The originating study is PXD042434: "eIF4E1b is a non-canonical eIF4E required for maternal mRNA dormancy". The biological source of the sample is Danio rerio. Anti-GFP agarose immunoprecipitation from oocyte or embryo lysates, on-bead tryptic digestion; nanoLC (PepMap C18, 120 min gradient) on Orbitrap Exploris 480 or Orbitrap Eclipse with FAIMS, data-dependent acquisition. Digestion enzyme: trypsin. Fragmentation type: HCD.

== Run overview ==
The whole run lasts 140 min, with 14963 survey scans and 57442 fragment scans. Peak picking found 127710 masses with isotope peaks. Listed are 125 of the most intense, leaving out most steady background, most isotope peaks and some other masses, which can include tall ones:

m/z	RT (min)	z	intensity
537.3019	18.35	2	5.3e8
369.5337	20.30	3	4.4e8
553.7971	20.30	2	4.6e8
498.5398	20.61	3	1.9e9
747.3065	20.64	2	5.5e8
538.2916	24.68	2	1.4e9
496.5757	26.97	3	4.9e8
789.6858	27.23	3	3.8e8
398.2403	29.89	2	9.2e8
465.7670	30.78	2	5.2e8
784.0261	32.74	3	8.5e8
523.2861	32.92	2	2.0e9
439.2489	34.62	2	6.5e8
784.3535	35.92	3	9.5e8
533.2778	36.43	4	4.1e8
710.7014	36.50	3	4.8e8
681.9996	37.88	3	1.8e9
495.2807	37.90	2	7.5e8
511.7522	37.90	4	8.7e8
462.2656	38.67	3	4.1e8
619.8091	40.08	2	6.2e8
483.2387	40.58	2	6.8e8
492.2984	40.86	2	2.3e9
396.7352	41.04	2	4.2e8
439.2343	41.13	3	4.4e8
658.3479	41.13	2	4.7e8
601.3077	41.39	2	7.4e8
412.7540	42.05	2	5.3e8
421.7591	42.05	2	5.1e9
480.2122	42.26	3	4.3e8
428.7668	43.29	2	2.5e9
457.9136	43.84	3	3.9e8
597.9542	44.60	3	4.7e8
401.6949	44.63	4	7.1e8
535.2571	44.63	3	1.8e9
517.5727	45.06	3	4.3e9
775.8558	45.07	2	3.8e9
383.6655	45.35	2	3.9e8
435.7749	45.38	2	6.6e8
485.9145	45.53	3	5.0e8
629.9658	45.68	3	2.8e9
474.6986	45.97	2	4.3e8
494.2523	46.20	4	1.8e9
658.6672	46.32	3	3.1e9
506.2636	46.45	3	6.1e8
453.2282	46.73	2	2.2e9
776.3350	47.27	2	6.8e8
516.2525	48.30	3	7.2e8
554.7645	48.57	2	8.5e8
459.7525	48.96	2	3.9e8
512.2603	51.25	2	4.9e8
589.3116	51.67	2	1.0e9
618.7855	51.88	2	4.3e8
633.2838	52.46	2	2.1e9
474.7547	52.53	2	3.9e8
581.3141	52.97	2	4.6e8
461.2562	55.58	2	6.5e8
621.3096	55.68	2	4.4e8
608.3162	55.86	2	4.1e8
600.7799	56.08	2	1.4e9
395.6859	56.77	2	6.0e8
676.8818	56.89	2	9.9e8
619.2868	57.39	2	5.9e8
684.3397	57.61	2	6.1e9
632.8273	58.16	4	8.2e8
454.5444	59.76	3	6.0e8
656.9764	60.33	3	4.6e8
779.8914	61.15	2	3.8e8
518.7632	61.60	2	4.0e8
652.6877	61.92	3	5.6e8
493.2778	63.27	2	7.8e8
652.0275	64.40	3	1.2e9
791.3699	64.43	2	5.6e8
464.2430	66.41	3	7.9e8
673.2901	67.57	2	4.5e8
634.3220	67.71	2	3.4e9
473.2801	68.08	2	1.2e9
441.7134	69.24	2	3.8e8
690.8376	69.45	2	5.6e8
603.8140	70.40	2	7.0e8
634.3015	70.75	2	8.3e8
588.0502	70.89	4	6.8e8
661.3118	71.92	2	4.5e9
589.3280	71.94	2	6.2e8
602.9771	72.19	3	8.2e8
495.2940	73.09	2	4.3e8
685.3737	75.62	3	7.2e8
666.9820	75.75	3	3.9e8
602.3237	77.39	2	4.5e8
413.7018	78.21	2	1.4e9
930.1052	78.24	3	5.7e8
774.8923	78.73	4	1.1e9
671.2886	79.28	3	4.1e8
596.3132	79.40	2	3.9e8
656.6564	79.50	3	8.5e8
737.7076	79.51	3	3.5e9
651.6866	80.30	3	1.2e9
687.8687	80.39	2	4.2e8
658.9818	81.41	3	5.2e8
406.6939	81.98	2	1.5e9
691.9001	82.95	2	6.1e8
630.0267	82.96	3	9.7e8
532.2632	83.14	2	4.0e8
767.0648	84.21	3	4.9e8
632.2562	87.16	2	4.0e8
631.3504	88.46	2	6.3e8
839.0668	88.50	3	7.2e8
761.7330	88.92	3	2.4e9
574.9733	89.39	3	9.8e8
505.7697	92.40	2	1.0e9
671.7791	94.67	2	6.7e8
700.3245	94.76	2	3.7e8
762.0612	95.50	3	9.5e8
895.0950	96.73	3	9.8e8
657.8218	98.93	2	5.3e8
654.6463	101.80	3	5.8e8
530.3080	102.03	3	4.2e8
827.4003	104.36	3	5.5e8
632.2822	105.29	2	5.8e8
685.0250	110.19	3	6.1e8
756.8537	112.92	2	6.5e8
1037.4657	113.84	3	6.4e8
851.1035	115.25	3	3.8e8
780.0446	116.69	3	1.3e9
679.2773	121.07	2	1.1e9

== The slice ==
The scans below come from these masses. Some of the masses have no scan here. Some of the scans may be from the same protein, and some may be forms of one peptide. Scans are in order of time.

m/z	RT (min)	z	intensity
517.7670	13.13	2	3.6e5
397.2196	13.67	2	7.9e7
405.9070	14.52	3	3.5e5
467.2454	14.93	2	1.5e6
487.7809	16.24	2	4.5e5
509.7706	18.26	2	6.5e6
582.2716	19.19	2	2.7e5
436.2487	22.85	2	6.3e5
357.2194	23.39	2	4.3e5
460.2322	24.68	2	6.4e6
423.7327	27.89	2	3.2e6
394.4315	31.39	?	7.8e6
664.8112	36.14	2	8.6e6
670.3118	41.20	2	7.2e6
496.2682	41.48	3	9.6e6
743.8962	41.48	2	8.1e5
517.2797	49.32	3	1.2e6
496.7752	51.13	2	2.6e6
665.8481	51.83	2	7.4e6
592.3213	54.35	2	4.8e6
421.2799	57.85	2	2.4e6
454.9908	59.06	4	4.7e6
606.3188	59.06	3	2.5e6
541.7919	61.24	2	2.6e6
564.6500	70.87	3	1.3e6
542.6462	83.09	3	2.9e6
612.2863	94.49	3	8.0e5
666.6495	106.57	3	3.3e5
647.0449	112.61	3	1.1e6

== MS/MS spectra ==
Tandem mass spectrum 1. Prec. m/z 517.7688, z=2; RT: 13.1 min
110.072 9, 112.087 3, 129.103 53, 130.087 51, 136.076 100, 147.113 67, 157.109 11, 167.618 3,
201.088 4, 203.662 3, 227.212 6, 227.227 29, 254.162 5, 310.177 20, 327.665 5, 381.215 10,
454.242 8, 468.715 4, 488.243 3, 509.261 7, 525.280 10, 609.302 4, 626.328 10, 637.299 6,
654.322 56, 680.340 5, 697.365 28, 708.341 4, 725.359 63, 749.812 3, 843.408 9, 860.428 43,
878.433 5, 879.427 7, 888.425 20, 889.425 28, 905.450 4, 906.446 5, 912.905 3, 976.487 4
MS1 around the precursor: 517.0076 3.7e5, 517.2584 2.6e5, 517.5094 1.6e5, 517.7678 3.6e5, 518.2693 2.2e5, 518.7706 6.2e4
Best hit: RPAEAEAYK (prob. 99%)
Source protein: a variant or close relative of Flotillin-2a (flot2a, Q98TZ8)
Fragment assignments:
| m/z | ion |
|---|---|
| 112.087 | R-17 immonium |
| 129.103 | y1-18 |
| 130.087 | y1-17 |
| 136.076 | Y immonium |
| 147.113 | y1 |
| 201.088 | internal AE |
| 254.162 | b2 |
| 310.177 | y2 |
| 327.665 | b6^2 |
| 381.215 | y3 |
| 454.242 | b4 |
| 525.280 | b5 |
| 626.328 | a6 |
| 637.299 | b6-17 |
| 654.322 | b6 |
| 697.365 | a7 |
| 725.359 | b7 |
| 860.428 | a8 |
| 878.433 | y8 |
| 888.425 | b8 |

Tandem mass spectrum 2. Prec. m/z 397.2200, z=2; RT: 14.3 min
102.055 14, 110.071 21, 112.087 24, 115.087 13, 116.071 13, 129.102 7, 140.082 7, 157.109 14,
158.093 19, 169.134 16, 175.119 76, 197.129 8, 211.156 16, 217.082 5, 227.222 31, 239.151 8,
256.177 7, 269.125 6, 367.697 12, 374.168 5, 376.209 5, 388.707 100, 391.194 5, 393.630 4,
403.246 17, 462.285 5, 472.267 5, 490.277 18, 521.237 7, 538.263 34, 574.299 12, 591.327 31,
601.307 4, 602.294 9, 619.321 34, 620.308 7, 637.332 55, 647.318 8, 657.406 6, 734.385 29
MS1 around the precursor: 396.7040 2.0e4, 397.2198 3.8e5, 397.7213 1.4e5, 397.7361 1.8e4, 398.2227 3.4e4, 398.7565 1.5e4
Best hit: unknown

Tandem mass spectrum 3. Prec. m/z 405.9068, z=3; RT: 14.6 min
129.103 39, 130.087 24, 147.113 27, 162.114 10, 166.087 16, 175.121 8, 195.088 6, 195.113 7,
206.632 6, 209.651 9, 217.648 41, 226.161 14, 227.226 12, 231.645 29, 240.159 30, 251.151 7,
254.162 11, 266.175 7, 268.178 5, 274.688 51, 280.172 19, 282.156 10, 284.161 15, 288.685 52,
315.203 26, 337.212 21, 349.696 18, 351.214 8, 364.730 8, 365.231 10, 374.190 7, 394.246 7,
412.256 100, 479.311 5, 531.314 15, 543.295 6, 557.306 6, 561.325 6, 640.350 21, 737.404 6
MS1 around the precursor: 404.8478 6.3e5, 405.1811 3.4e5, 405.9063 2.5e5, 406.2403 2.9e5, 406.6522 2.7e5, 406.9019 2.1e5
Best hit: KRPPPPMPPAK (prob. 99%)
Source protein: Ribosomal protein L7-like 1 (rpl7l1, Q6PFJ0)
Fragment assignments:
| m/z | ion |
|---|---|
| 129.103 | y1-18 |
| 130.087 | y1-17 |
| 147.113 | y1 |
| 195.113 | internal PP |
| 206.632 | y4^2 |
| 231.645 | b4-17^2 |
| 240.159 | b4^2 |
| 254.162 | internal RP |
| 268.178 | b2-17 |
| 280.172 | b5-17^2 |
| 288.685 | b5^2 |
| 315.203 | y3 |
| 337.212 | b6^2 |
| 351.214 | internal RPP |
| 365.231 | b3-17 |
| 394.246 | y4-18 |
| 412.256 | y4 |
| 479.311 | b4 |
| 543.295 | y5 |
| 640.350 | y6 |
| 737.404 | y7 |

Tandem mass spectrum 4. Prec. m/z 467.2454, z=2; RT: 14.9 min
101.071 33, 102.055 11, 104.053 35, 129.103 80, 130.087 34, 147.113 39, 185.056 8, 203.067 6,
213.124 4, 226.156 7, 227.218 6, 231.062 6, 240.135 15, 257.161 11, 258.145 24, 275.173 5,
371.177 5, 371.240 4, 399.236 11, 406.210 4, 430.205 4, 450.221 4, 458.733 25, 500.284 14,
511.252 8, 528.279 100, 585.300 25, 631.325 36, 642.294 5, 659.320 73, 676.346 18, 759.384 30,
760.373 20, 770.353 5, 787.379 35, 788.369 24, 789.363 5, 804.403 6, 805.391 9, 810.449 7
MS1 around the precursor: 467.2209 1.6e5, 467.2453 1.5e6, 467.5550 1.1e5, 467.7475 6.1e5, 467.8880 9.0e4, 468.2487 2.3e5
Best hit: RELEMQK (prob. 99%)
Source protein: Flotillin-2a (flot2a, Q98TZ8)
Fragment assignments:
| m/z | ion |
|---|---|
| 101.071 | Q immonium |
| 102.055 | E immonium |
| 104.053 | M immonium |
| 129.103 | y1-18 |
| 130.087 | y1-17 |
| 147.113 | y1 |
| 257.161 | y2-18 |
| 258.145 | y2-17 |
| 275.173 | y2 |
| 371.240 | a3 |
| 399.236 | b3 |
| 406.210 | y3 |
| 458.733 | parent-17^2 |
| 500.284 | a4 |
| 511.252 | b4-17 |
| 528.279 | b4 |
| 631.325 | a5 |
| 642.294 | b5-17 |
| 659.320 | b5 |
| 759.384 | a6 |
| 770.353 | b6-17 |
| 787.379 | b6 |

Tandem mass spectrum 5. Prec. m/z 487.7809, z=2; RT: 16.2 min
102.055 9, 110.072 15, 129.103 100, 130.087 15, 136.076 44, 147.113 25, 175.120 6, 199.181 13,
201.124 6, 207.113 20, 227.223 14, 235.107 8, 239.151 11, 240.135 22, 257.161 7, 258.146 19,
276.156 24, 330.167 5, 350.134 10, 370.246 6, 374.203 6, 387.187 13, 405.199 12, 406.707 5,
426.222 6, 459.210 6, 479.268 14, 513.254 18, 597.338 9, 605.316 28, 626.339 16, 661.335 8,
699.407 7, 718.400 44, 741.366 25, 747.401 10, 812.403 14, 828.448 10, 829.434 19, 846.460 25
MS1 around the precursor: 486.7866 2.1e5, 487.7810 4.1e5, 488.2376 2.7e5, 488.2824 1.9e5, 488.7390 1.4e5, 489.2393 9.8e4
Best hit: KQISIEEK (prob. 99%)
Source protein: Flotillin-2a (flot2a, Q98TZ8)
Fragment assignments:
| m/z | ion |
|---|---|
| 102.055 | E immonium |
| 129.103 | y1-18 |
| 130.087 | y1-17 |
| 147.113 | y1 |
| 201.124 | internal IS |
| 239.151 | b2-18 |
| 240.135 | b2-17 |
| 257.161 | b2 |
| 258.146 | y2-18 |
| 276.156 | y2 |
| 330.167 | internal SIE |
| 370.246 | b3 |
| 387.187 | y3-18 |
| 405.199 | y3 |
| 459.210 | internal SIEE |
| 479.268 | parent-17^2 |
| 605.316 | y5 |
| 699.407 | b6 |
| 718.400 | y6 |
| 828.448 | b7 |
| 829.434 | y7-17 |
| 846.460 | y7 |
Probably co-isolated: YADLSHNR, 2+, precursor 488.24. Ions: y1 175.120, b2 235.107, b3 350.134, y3 426.222, y4 513.254, y5 626.339, y6 741.366, y7 812.403

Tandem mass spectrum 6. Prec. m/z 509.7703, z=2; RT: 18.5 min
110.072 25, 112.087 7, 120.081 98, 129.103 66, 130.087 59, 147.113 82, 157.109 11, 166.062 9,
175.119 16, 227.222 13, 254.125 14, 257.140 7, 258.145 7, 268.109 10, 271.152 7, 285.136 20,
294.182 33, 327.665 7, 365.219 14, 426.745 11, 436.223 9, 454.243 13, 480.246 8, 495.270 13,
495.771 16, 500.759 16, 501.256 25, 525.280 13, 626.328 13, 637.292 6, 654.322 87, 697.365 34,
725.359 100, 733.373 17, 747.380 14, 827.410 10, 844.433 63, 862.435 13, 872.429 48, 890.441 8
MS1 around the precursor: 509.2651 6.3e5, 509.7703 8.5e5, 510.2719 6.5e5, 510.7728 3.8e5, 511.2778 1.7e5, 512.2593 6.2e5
Best hit: RPAEAEAFK (prob. 99%)
Source protein: Flotillin-2a (flot2a, Q98TZ8)
Fragment assignments:
| m/z | ion |
|---|---|
| 112.087 | R-17 immonium |
| 120.081 | F immonium |
| 129.103 | y1-18 |
| 130.087 | y1-17 |
| 147.113 | y1 |
| 294.182 | y2 |
| 327.665 | b6^2 |
| 365.219 | y3 |
| 454.243 | b4 |
| 501.256 | parent-17^2 |
| 525.280 | b5 |
| 626.328 | a6 |
| 637.292 | b6-17 |
| 654.322 | b6 |
| 697.365 | a7 |
| 725.359 | b7 |
| 844.433 | a8 |
| 862.435 | y8 |
| 872.429 | b8 |

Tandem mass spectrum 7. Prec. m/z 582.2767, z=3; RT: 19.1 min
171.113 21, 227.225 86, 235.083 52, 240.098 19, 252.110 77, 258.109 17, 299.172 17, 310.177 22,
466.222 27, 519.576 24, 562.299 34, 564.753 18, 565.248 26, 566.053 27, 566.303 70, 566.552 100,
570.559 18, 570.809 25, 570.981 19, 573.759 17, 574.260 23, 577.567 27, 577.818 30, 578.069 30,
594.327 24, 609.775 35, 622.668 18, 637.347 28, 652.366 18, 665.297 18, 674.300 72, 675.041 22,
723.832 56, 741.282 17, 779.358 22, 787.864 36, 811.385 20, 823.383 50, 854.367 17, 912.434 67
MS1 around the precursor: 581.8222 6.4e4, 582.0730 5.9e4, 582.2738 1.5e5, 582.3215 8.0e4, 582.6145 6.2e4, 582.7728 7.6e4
Best hit: VAQVEATDRDEGNNAR (prob. 90%)
Source protein: Cadherin EGF LAG seven-pass G-type receptor 1 (celsr1a, A0A8M3ARK0)
Fragment assignments:
| m/z | ion |
|---|---|
| 171.113 | b2 |
| 299.172 | b3 |
| 466.222 | y8^2 |
| 574.260 | y10^2 |
| 609.775 | y11^2 |
| 665.297 | y12-18^2 |
| 674.300 | y12^2 |
| 723.832 | y13^2 |
| 779.358 | y14-17^2 |
| 787.864 | y14^2 |
| 823.383 | y15^2 |

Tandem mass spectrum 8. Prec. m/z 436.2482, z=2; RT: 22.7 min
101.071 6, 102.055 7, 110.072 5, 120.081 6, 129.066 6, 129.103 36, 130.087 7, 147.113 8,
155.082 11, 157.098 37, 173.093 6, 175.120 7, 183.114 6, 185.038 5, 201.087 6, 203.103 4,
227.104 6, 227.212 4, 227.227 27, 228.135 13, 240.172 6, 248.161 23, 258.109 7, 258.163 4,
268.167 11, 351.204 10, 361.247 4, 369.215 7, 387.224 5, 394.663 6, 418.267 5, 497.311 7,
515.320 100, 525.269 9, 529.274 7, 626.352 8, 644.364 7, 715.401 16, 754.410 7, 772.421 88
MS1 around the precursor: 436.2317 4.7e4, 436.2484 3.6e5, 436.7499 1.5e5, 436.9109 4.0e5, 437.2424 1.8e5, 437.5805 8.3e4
Best hit: VGAEPGITK (prob. 99%)
Source protein: Mitochondrial GTPase 1 (mtg1, A0A8M9PXJ5)
Fragment assignments:
| m/z | ion |
|---|---|
| 101.071 | internal GA-28 |
| 102.055 | E immonium |
| 129.066 | internal GA |
| 129.103 | a2 |
| 130.087 | y1-17 |
| 147.113 | y1 |
| 155.082 | internal PG |
| 157.098 | b2 |
| 173.093 | internal AE-28 |
| 201.087 | internal AE |
| 227.104 | internal EP |
| 228.135 | b3 |
| 248.161 | y2 |
| 258.109 | internal GAE |
| 258.163 | y5^2 |
| 268.167 | internal PGI |
| 361.247 | y3 |
| 369.215 | internal PGIT |
| 418.267 | y4 |
| 497.311 | y5-18 |
| 515.320 | y5 |
| 626.352 | y6-18 |
| 644.364 | y6 |
| 715.401 | y7 |
| 754.410 | y8-18 |
| 772.421 | y8 |

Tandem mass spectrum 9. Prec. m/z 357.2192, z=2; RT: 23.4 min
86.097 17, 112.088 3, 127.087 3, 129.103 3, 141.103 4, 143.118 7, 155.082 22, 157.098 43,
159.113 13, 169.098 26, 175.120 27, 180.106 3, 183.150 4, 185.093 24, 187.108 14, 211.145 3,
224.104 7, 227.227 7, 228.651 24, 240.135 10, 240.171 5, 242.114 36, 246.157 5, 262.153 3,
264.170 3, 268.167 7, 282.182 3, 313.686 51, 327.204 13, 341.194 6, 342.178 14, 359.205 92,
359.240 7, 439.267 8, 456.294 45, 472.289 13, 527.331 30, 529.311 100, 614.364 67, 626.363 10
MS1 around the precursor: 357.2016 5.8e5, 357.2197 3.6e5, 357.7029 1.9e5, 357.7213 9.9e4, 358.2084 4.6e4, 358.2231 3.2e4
Best hit: VSAPLAR (prob. 99%)
Source protein: a variant or close relative of Flotillin-2a (flot2a, Q98TZ8)
Fragment assignments:
| m/z | ion |
|---|---|
| 86.097 | L/I immonium |
| 112.088 | R-17 immonium |
| 159.113 | a2 |
| 169.098 | b2-18 |
| 175.120 | y1 |
| 187.108 | b2 |
| 228.651 | y4^2 |
| 240.135 | b3-18 |
| 246.157 | y2 |
| 264.170 | y5^2 |
| 282.182 | internal APL |
| 359.240 | y3 |
| 439.267 | y4-17 |
| 456.294 | y4 |
| 527.331 | y5 |
| 614.364 | y6 |

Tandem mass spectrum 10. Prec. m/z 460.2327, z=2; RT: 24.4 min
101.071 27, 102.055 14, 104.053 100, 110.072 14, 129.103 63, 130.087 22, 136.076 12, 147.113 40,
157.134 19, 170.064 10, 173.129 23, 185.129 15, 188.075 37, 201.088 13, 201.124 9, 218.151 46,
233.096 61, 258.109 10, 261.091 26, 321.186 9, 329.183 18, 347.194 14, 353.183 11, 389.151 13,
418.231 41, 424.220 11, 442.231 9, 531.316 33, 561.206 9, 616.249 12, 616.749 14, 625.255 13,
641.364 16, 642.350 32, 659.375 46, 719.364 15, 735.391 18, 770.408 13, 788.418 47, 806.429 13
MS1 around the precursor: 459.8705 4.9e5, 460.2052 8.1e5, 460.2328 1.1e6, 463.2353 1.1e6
Best hit: MEQLAEAK (prob. 99%)
Source protein: Flotillin-2a (flot2a, Q98TZ8)
Fragment assignments:
| m/z | ion |
|---|---|
| 101.071 | Q immonium |
| 102.055 | E immonium |
| 104.053 | M immonium |
| 129.103 | y1-18 |
| 130.087 | y1-17 |
| 147.113 | y1 |
| 157.134 | internal LA-28 |
| 185.129 | internal LA |
| 201.088 | internal AE |
| 201.124 | y2-17 |
| 218.151 | y2 |
| 233.096 | a2 |
| 258.109 | internal EQ |
| 261.091 | b2 |
| 321.186 | y6-18^2 |
| 329.183 | y3-18 |
| 347.194 | y3 |
| 389.151 | b3 |
| 418.231 | y4 |
| 442.231 | internal EQLA |
| 531.316 | y5 |
| 641.364 | y6-18 |
| 642.350 | y6-17 |
| 659.375 | y6 |
| 770.408 | y7-18 |
| 788.418 | y7 |

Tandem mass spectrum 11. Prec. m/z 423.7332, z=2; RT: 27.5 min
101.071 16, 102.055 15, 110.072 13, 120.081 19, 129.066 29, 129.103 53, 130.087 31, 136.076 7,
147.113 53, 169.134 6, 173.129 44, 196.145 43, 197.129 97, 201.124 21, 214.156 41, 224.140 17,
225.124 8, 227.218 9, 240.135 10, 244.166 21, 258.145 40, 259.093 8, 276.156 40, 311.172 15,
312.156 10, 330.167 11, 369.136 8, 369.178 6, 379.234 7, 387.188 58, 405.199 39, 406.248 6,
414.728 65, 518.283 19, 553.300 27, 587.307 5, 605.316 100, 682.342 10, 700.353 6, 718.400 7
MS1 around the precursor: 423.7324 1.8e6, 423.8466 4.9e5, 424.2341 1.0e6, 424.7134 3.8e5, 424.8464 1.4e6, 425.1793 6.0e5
Relative to scan 5, the neutral mass is about 128.10 Da lighter. Shared peaks include that scan's y1, y2, y3, y5 and y6. Moved by the same mass: that scan's b7 to 700.353 (b6 here).
Best hit: QISIEEK (prob. 99%)
Source protein: Flotillin-2a (flot2a, Q98TZ8)
Fragment assignments:
| m/z | ion |
|---|---|
| 101.071 | a1 |
| 102.055 | E immonium |
| 129.103 | y1-18 |
| 130.087 | y1-17 |
| 147.113 | y1 |
| 173.129 | internal IS-28 |
| 201.124 | internal IS |
| 214.156 | a2 |
| 224.140 | b2-18 |
| 225.124 | b2-17 |
| 258.145 | y2-18 |
| 259.093 | internal EE |
| 276.156 | y2 |
| 311.172 | b3-18 |
| 312.156 | b3-17 |
| 330.167 | internal SIE |
| 387.188 | y3-18 |
| 405.199 | y3 |
| 414.728 | parent-18^2 |
| 518.283 | y4 |
| 553.300 | b5-18 |
| 587.307 | y5-18 |
| 605.316 | y5 |
| 682.342 | b6-18 |
| 700.353 | b6 |
| 718.400 | y6 |

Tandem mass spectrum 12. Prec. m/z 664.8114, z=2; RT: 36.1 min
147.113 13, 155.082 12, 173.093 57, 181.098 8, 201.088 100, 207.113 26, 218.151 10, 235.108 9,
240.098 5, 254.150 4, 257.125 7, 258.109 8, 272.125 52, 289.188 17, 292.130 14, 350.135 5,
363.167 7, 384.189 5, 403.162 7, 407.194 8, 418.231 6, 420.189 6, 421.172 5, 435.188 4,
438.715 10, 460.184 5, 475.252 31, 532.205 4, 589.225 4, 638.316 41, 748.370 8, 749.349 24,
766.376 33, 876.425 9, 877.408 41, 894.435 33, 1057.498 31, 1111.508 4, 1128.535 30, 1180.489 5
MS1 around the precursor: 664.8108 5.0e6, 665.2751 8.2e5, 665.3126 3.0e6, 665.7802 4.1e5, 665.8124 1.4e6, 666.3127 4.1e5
Best hit: AEAYQQYGEAAK (prob. 99%)
Source protein: Flotillin-2a (flot2a, Q98TZ8)
Fragment assignments:
| m/z | ion |
|---|---|
| 147.113 | y1 |
| 173.093 | a2 |
| 201.088 | b2 |
| 207.113 | internal AY-28 |
| 218.151 | y2 |
| 235.108 | internal AY |
| 240.098 | internal GEA-18 |
| 257.125 | internal QQ |
| 258.109 | internal GEA |
| 272.125 | b3 |
| 289.188 | y3 |
| 292.130 | internal YQ |
| 350.135 | internal YGE |
| 363.167 | internal AYQ |
| 407.194 | a4 |
| 418.231 | y4 |
| 420.189 | internal YQQ |
| 421.172 | internal YGEA |
| 435.188 | b4 |
| 438.715 | y8-18^2 |
| 475.252 | y5 |
| 638.316 | y6 |
| 748.370 | y7-18 |
| 749.349 | y7-17 |
| 766.376 | y7 |
| 876.425 | y8-18 |
| 877.408 | y8-17 |
| 894.435 | y8 |
| 1057.498 | y9 |
| 1111.508 | y10-17 |
| 1128.535 | y10 |

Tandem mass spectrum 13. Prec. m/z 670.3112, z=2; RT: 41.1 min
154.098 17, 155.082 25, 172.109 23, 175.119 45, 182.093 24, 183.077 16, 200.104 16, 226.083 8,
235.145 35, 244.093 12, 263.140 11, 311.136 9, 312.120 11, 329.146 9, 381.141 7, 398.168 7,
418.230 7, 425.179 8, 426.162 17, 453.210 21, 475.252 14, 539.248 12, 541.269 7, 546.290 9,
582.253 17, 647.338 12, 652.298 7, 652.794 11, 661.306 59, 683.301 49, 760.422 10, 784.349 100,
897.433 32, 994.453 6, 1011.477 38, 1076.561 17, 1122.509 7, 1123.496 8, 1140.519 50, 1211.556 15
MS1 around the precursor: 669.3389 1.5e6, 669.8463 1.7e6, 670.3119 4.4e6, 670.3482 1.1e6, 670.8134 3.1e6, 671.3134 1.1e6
Best hit: QAENLTTEYDR (prob. 99%)
Source protein: Endoplasmic reticulum transmembrane protein (bcap31, Q7ZUJ4)
Fragment assignments:
| m/z | ion |
|---|---|
| 172.109 | a2 |
| 175.119 | y1 |
| 182.093 | b2-18 |
| 183.077 | b2-17 |
| 200.104 | b2 |
| 226.083 | internal EN-18 |
| 244.093 | internal EN |
| 311.136 | b3-18 |
| 312.120 | b3-17 |
| 329.146 | b3 |
| 425.179 | b4-18 |
| 426.162 | b4-17 |
| 453.210 | y3 |
| 539.248 | b5-17 |
| 582.253 | y4 |
| 661.306 | parent-18^2 |
| 683.301 | y5 |
| 784.349 | y6 |
| 897.433 | y7 |
| 994.453 | y8-17 |
| 1011.477 | y8 |
| 1122.509 | y9-18 |
| 1123.496 | y9-17 |
| 1140.519 | y9 |
| 1211.556 | y10 |
Probably co-isolated: YVTSQLTAGPSSK, 2+, precursor 669.85. Ions: b2 263.140, y4 418.230, y5 475.252, y6 546.290, y7 647.338, y8 760.422, y11 1076.561

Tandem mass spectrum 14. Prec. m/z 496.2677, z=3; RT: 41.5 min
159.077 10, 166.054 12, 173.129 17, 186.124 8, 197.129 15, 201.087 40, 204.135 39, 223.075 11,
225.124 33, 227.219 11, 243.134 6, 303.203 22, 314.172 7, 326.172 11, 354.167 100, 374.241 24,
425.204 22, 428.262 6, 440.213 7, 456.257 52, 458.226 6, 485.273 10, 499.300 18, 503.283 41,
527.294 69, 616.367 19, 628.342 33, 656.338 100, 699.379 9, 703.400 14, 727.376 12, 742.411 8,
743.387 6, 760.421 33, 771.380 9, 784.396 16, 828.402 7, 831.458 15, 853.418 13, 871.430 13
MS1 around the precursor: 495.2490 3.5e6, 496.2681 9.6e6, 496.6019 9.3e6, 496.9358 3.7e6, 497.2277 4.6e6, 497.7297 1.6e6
Best hit: RIGEAEAGSIEAVGK (prob. 99%)
Source protein: Flotillin-2a (flot2a, Q98TZ8)
Fragment assignments:
| m/z | ion |
|---|---|
| 186.124 | y2-18 |
| 201.087 | internal EA |
| 204.135 | y2 |
| 225.124 | internal IE-18 |
| 243.134 | internal IE |
| 303.203 | y3 |
| 314.172 | internal IEA |
| 374.241 | y4 |
| 428.262 | a4 |
| 456.257 | b4 |
| 485.273 | y5-18 |
| 499.300 | a5 |
| 503.283 | y5 |
| 527.294 | b5 |
| 616.367 | y6 |
| 628.342 | a6 |
| 656.338 | b6 |
| 699.379 | a7 |
| 703.400 | y7 |
| 727.376 | b7 |
| 742.411 | y8-18 |
| 760.421 | y8 |
| 784.396 | b8 |
| 831.458 | y9 |
| 853.418 | b9-18 |
| 871.430 | b9 |

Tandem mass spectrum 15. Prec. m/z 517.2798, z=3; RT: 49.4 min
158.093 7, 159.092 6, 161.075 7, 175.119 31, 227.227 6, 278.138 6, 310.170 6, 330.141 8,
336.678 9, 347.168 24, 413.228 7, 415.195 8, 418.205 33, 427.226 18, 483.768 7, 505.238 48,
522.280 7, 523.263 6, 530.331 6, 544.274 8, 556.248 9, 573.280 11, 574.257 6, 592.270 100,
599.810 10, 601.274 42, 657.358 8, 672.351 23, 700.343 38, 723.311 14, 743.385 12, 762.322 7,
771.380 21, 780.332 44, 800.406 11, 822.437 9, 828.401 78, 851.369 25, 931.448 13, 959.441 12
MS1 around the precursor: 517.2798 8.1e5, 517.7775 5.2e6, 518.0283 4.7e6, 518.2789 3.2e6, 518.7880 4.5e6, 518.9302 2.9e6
Best hit: KAESQLAYELQAAK (prob. 90%)
Source protein: a variant or close relative of Flotillin-2a (flot2a, Q98TZ8)
Fragment assignments:
| m/z | ion |
|---|---|
| 530.331 | y5 |
| 544.274 | b5 |
| 657.358 | b6 |
| 822.437 | y7 |

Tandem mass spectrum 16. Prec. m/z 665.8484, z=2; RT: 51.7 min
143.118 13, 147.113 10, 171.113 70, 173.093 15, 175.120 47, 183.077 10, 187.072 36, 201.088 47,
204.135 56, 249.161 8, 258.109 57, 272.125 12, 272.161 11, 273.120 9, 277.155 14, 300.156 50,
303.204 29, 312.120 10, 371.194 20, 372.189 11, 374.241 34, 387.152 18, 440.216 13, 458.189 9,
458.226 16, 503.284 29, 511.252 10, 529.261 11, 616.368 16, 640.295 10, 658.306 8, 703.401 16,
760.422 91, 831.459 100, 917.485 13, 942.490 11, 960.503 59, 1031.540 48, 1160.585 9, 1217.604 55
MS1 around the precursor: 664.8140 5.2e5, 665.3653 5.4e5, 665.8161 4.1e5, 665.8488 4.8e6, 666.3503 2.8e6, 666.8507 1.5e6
Compared with scan 14, this peptide measures about 156.10 Da lighter. The peaks in common include scan 14's y2, y3, y4, y5, y6, y7, y8 and y9. Shifted by that mass: scan 14's b4 to 300.156 (b3 here), b5 to 371.194 (b4 here).
Best hit: IGEAEAGSIEAVGK (prob. 99%)
Source protein: Flotillin-2a (flot2a, Q98TZ8)
Fragment assignments:
| m/z | ion |
|---|---|
| 143.118 | a2 |
| 147.113 | y1 |
| 171.113 | b2 |
| 173.093 | internal EA-28 |
| 183.077 | internal EA-18 |
| 187.072 | internal GE |
| 201.088 | internal EA |
| 204.135 | y2 |
| 258.109 | internal GEA |
| 272.125 | internal AEA |
| 272.161 | a3 |
| 300.156 | b3 |
| 303.204 | y3 |
| 371.194 | b4 |
| 374.241 | y4 |
| 387.152 | internal GEAE |
| 503.284 | y5 |
| 616.368 | y6 |
| 703.401 | y7 |
| 760.422 | y8 |
| 831.459 | y9 |
| 942.490 | y10-18 |
| 960.503 | y10 |
| 1031.540 | y11 |
| 1160.585 | y12 |
| 1217.604 | y13 |

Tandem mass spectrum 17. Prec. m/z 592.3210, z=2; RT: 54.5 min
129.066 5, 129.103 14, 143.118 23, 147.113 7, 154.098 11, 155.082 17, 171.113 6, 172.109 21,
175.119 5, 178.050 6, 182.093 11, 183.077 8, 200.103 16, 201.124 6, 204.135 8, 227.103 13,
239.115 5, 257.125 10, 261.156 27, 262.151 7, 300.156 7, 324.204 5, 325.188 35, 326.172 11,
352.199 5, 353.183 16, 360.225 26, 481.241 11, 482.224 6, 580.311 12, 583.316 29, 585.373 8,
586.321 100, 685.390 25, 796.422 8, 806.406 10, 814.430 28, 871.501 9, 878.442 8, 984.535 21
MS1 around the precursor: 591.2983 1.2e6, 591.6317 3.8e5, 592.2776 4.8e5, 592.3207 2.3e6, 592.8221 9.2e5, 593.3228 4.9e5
Best hit: QAGIEVPEVGGK (prob. 99%)
Source protein: Endoplasmic reticulum transmembrane protein (bcap31, Q7ZUJ4)
Fragment assignments:
| m/z | ion |
|---|---|
| 129.066 | internal AG |
| 129.103 | y1-18 |
| 143.118 | internal GI-28 |
| 147.113 | y1 |
| 171.113 | internal GI |
| 172.109 | a2 |
| 182.093 | b2-18 |
| 183.077 | b2-17 |
| 200.103 | b2 |
| 204.135 | y2 |
| 227.103 | internal PE |
| 239.115 | b3-18 |
| 257.125 | b3 |
| 261.156 | y3 |
| 300.156 | internal GIE |
| 326.172 | internal EVP |
| 352.199 | b4-18 |
| 353.183 | b4-17 |
| 360.225 | y4 |
| 481.241 | b5-18 |
| 482.224 | b5-17 |
| 580.311 | b6-18 |
| 583.316 | parent-18^2 |
| 586.321 | y6 |
| 685.390 | y7 |
| 796.422 | y8-18 |
| 806.406 | b8-18 |
| 814.430 | y8 |
| 984.535 | y10 |

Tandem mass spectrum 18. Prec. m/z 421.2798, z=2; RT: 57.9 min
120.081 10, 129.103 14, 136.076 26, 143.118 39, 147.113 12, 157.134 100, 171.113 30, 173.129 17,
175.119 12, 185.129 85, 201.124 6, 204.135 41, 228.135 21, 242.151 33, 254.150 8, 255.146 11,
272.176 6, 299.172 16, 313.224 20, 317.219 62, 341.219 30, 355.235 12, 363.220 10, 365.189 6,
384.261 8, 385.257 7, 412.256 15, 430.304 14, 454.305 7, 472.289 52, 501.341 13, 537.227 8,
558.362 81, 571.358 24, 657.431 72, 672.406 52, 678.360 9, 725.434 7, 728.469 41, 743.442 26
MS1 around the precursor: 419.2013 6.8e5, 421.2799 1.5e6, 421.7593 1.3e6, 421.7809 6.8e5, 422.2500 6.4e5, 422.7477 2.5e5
Best hit: NLLALAVK (prob. 80%)
Source protein: Transmembrane protein 121 isoform X2 (tmem265, A0AC58H804), if the peptide is right
Fragment assignments:
| m/z | ion |
|---|---|
| 129.103 | y1-18 |
| 147.113 | y1 |
| 228.135 | b2 |
| 313.224 | a3 |
| 317.219 | y3 |
| 341.219 | b3 |
| 384.261 | a4 |
| 412.256 | b4 |
| 430.304 | y4 |
| 501.341 | y5 |

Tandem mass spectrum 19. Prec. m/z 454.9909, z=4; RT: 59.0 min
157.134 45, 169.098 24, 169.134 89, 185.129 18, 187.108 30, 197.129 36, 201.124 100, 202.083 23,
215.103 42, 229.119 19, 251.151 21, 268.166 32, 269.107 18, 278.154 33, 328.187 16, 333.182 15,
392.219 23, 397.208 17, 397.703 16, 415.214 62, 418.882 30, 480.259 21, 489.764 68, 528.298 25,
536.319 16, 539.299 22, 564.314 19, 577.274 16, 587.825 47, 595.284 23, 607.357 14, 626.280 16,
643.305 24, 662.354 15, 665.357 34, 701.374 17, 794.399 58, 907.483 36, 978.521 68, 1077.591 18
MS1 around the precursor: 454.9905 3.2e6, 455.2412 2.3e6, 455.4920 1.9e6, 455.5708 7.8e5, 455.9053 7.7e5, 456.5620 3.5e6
Best hit: VDLSNNPVAIEHIHMK (prob. 99%)
Source protein: Endoplasmic reticulum transmembrane protein (bcap31, Q7ZUJ4)
Fragment assignments:
| m/z | ion |
|---|---|
| 157.134 | internal AI-28 |
| 169.134 | internal PV-28 |
| 185.129 | internal AI |
| 187.108 | a2 |
| 197.129 | internal PV |
| 201.124 | internal LS |
| 202.083 | internal SN |
| 215.103 | b2 |
| 229.119 | internal DL |
| 268.166 | internal PVA |
| 269.107 | internal HM |
| 278.154 | y2 |
| 328.187 | b3 |
| 333.182 | y5^2 |
| 392.219 | y10^3 |
| 397.208 | b4-18 |
| 397.703 | y6^2 |
| 489.764 | y8^2 |
| 528.298 | y4 |
| 539.299 | y9^2 |
| 587.825 | y10^2 |
| 626.280 | b6-17 |
| 643.305 | b6 |
| 665.357 | y5 |
| 794.399 | y6 |
| 907.483 | y7 |
| 978.521 | y8 |
| 1077.591 | y9 |
Probably co-isolated: HILTAAYDTGFR, 3+, precursor 455.57. Ions: b2 251.151, y4 480.259, b5 536.319, y5 595.284, b6 607.357

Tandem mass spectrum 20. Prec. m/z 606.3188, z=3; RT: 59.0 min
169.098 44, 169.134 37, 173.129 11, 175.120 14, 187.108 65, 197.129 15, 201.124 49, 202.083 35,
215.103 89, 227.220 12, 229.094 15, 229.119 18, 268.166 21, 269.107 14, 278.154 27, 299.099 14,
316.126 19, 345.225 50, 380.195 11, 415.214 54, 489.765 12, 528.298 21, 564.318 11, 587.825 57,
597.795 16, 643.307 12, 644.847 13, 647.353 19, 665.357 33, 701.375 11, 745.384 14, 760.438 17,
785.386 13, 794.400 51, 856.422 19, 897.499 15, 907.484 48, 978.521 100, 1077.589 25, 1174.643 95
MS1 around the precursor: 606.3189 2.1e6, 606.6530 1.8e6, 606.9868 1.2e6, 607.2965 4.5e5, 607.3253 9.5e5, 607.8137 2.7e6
Same neutral mass as scan 19, in a different charge state and at about the same time. Shared peaks include that scan's y4, y5, y6, y7, y8, y8^2, y9 and y10^2.
Best hit: VDLSNNPVAIEHIHMK (prob. 99%)
Source protein: Endoplasmic reticulum transmembrane protein (bcap31, Q7ZUJ4)
Fragment assignments:
| m/z | ion |
|---|---|
| 169.134 | internal PV-28 |
| 173.129 | internal LS-28 |
| 187.108 | a2 |
| 197.129 | internal PV |
| 201.124 | internal LS |
| 202.083 | internal SN |
| 215.103 | b2 |
| 229.094 | internal NN |
| 229.119 | internal DL |
| 268.166 | internal PVA |
| 269.107 | internal HM |
| 278.154 | y2 |
| 316.126 | internal SNN |
| 380.195 | internal IEH |
| 489.765 | y8^2 |
| 528.298 | y4 |
| 587.825 | y10^2 |
| 643.307 | b6 |
| 644.847 | y11^2 |
| 647.353 | internal PVAIEH |
| 665.357 | y5 |
| 745.384 | y13^2 |
| 794.400 | y6 |
| 907.484 | y7 |
| 978.521 | y8 |
| 1077.589 | y9 |
| 1174.643 | y10 |

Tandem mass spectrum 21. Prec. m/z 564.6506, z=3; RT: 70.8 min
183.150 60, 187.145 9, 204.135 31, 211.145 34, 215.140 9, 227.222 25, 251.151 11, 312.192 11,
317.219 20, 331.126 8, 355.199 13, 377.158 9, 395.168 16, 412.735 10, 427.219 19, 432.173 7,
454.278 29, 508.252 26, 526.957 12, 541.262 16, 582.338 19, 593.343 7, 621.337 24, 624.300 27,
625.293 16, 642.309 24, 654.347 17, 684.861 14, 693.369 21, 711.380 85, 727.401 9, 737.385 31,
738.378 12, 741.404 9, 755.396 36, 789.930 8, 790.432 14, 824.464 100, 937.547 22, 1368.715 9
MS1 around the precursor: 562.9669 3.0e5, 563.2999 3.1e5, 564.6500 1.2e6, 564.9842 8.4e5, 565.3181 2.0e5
Best hit: IPLTDNTLIEQHLGK (prob. 99%)
Source protein: Ribosomal protein L7-like 1 (rpl7l1, Q6PFJ0)
Fragment assignments:
| m/z | ion |
|---|---|
| 183.150 | a2 |
| 187.145 | internal LT-28 |
| 204.135 | y2 |
| 211.145 | b2 |
| 215.140 | internal LT |
| 251.151 | internal HL |
| 312.192 | internal PLT |
| 317.219 | y3 |
| 331.126 | internal TDN |
| 377.158 | internal EQH-18 |
| 395.168 | internal EQH |
| 412.735 | y7^2 |
| 427.219 | internal PLTD |
| 432.173 | internal TDNT |
| 454.278 | y4 |
| 508.252 | internal IEQH |
| 526.957 | y14^3 |
| 541.262 | internal PLTDN |
| 582.338 | y5 |
| 642.309 | internal PLTDNT |
| 654.347 | b6 |
| 684.861 | y12^2 |
| 693.369 | y6-18 |
| 711.380 | y6 |
| 727.401 | a7 |
| 737.385 | b7-18 |
| 741.404 | y13^2 |
| 755.396 | b7 |
| 789.930 | y14^2 |
| 790.432 | y14^2 isotope |
| 824.464 | y7 |
| 937.547 | y8 |
| 1368.715 | y12 |

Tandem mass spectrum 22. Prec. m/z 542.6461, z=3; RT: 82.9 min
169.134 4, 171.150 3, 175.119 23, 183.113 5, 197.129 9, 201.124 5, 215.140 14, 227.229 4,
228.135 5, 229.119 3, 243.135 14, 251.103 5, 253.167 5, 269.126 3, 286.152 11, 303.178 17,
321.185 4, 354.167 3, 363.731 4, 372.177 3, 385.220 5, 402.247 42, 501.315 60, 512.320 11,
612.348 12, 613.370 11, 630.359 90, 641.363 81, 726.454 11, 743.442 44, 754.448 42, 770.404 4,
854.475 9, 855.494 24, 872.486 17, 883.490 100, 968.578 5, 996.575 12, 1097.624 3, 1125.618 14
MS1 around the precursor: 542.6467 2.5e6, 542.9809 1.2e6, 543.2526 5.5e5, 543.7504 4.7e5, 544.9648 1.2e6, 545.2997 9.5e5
Best hit: IRLEEIEIEVVQR (prob. 99%)
Source protein: Flotillin-2a (flot2a, Q98TZ8)
Fragment assignments:
| m/z | ion |
|---|---|
| 175.119 | y1 |
| 201.124 | internal EV-28 |
| 215.140 | internal LE-28 |
| 228.135 | internal VQ |
| 229.119 | internal EV |
| 243.135 | internal LE |
| 253.167 | b2-17 |
| 286.152 | y2-17 |
| 303.178 | y2 |
| 321.185 | b5^2 |
| 354.167 | internal LEE-18 |
| 372.177 | internal LEE |
| 385.220 | y3-17 |
| 402.247 | y3 |
| 501.315 | y4 |
| 512.320 | b4 |
| 612.348 | y5-18 |
| 613.370 | a5 |
| 630.359 | y5 |
| 641.363 | b5 |
| 726.454 | a6 |
| 743.442 | y6 |
| 754.448 | b6 |
| 854.475 | y7-18 |
| 855.494 | a7 |
| 872.486 | y7 |
| 883.490 | b7 |
| 968.578 | a8 |
| 996.575 | b8 |
| 1097.624 | a9 |
| 1125.618 | b9 |

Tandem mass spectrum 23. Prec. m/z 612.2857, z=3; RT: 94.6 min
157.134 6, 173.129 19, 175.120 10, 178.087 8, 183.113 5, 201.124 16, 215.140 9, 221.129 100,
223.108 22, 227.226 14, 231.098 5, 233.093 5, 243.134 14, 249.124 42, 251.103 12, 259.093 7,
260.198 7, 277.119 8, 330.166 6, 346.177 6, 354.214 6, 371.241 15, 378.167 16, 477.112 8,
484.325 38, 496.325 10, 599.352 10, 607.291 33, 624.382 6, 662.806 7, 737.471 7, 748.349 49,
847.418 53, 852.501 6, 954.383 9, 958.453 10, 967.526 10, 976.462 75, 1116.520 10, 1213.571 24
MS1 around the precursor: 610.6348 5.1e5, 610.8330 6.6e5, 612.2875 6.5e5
Best hit: YSLEEPC[+45.9877]DDIQHVLK (prob. 90%)
Source protein: Mitochondrial GTPase 1 (mtg1, A0A8M9PXJ5)
Fragment assignments:
| m/z | ion |
|---|---|
| 223.108 | a2 |
| 233.093 | b2-18 |
| 251.103 | b2 |
| 260.198 | y2 |
| 330.166 | internal SLE |
| 346.177 | b3-18 |
| 477.112 | internal PC[+45.9877]DD |
| 496.325 | y4 |
| 607.291 | y10^2 |
| 624.382 | y5 |
| 662.806 | y11-18^2 |
| 737.471 | y6 |
| 852.501 | y7 |
| 967.526 | y8 |
| 1116.520 | y9 |
| 1213.571 | y10 |

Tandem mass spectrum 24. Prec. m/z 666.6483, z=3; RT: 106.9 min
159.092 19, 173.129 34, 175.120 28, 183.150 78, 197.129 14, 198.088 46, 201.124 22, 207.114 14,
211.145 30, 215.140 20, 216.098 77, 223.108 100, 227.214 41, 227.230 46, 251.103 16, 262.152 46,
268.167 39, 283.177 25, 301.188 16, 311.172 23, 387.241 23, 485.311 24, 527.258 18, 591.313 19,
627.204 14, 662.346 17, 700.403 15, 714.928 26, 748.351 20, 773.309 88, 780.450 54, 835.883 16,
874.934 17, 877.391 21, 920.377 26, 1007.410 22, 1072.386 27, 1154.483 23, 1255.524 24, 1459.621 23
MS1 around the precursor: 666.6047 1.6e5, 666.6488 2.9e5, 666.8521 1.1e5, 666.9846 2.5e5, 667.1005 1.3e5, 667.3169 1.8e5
Best hit: GASLPLGFTFSFPC[+45.9877]HQDK (prob. 90%)
Source protein: Hexokinase-2 (hk2, Q7ZVL7)
Fragment assignments:
| m/z | ion |
|---|---|
| 198.088 | b3-18 |
| 216.098 | b3 |
| 268.167 | internal PLG |
| 311.172 | b4-18 |
| 527.258 | y4 |
| 627.204 | internal PC[+45.9877]HQD |
| 773.309 | y6 |
| 920.377 | y7 |
| 1007.410 | y8 |
| 1154.483 | y9 |
| 1255.524 | y10 |
| 1459.621 | y12 |

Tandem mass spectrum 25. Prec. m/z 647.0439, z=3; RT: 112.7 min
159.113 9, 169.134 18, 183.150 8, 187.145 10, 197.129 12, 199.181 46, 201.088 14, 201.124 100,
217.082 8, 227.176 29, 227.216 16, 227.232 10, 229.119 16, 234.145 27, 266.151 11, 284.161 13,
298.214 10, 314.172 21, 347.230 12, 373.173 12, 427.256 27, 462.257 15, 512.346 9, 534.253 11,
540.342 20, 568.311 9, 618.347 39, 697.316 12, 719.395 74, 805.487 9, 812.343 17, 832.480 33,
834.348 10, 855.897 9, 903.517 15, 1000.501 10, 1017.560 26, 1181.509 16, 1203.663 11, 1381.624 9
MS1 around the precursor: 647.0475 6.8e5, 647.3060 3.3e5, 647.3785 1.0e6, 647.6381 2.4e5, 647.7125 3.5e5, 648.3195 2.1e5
Best hit: LLAELPVSVNALTGVDLSK (prob. 99%)
Source protein: Flotillin-2a (flot2a, Q98TZ8)
Fragment assignments:
| m/z | ion |
|---|---|
| 169.134 | internal PV-28 |
| 197.129 | internal PV |
| 199.181 | a2 |
| 201.088 | internal AE |
| 201.124 | internal LS |
| 227.176 | b2 |
| 229.119 | internal DL |
| 234.145 | y2 |
| 266.151 | internal PVS-18 |
| 284.161 | internal PVS |
| 298.214 | b3 |
| 314.172 | internal LAE |
| 347.230 | y3 |
| 373.173 | internal TGVD |
| 427.256 | b4 |
| 462.257 | y4 |
| 512.346 | a5 |
| 540.342 | b5 |
| 568.311 | internal PVSVNA |
| 618.347 | y6 |
| 719.395 | y7 |
| 805.487 | b8-18 |
| 832.480 | y8 |
| 903.517 | y9 |
| 1017.560 | y10 |
| 1203.663 | y12 |

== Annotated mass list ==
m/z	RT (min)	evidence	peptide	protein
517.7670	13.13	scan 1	RPAEAEAYK	a variant or close relative of flot2a
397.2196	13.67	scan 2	no label	-
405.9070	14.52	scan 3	KRPPPPMPPAK	rpl7l1
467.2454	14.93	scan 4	RELEMQK	flot2a
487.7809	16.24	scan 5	KQISIEEK	flot2a
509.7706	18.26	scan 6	RPAEAEAFK	flot2a
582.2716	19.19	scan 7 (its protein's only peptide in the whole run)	VAQVEATDRDEGNNAR	celsr1a (rests on one peptide)
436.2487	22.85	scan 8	VGAEPGITK	mtg1
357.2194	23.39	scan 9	VSAPLAR	a variant or close relative of flot2a
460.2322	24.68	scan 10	MEQLAEAK	flot2a
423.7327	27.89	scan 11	QISIEEK	flot2a
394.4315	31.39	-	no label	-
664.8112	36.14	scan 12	AEAYQQYGEAAK	flot2a
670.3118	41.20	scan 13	QAENLTTEYDR	bcap31
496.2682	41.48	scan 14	RIGEAEAGSIEAVGK	flot2a
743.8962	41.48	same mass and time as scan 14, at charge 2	RIGEAEAGSIEAVGK	flot2a
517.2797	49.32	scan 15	KAESQLAYELQAAK	a variant or close relative of flot2a
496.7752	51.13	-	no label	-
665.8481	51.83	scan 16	IGEAEAGSIEAVGK	flot2a
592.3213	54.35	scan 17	QAGIEVPEVGGK	bcap31
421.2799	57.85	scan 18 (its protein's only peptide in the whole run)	NLLALAVK (uncertain)	tmem265, if the peptide is right (rests on one peptide)
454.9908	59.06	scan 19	VDLSNNPVAIEHIHMK	bcap31
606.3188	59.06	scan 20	VDLSNNPVAIEHIHMK	bcap31
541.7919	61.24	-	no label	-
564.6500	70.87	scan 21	IPLTDNTLIEQHLGK	rpl7l1
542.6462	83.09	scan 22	IRLEEIEIEVVQR	flot2a
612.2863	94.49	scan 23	YSLEEPC[+45.9877]DDIQHVLK	mtg1
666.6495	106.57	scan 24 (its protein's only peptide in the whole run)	GASLPLGFTFSFPC[+45.9877]HQDK	hk2 (rests on one peptide)
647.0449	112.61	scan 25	LLAELPVSVNALTGVDLSK	flot2a

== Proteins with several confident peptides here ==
- Scans 1, 4, 5, 6, 9, 10, 11, 12, 14, 15, 16, 22 and 25: 13 peptides of Flotillin-2a (flot2a, Q98TZ8) or of its close relatives.
- Scans 3 and 21: 2 peptides of Ribosomal protein L7-like 1 (rpl7l1, Q6PFJ0). These scans cover residues 75-85 and 166-180 of its 247 residues.
- Scans 8 and 23: 2 peptides of Mitochondrial GTPase 1 (mtg1, A0A8M9PXJ5). These scans cover residues 175-183 and 255-269 of its 319 residues.
- Scans 13, 17, 19 and 20: 3 peptides of Endoplasmic reticulum transmembrane protein (bcap31, Q7ZUJ4). These scans cover residues 79-94, 162-173 and 216-226 of its 247 residues.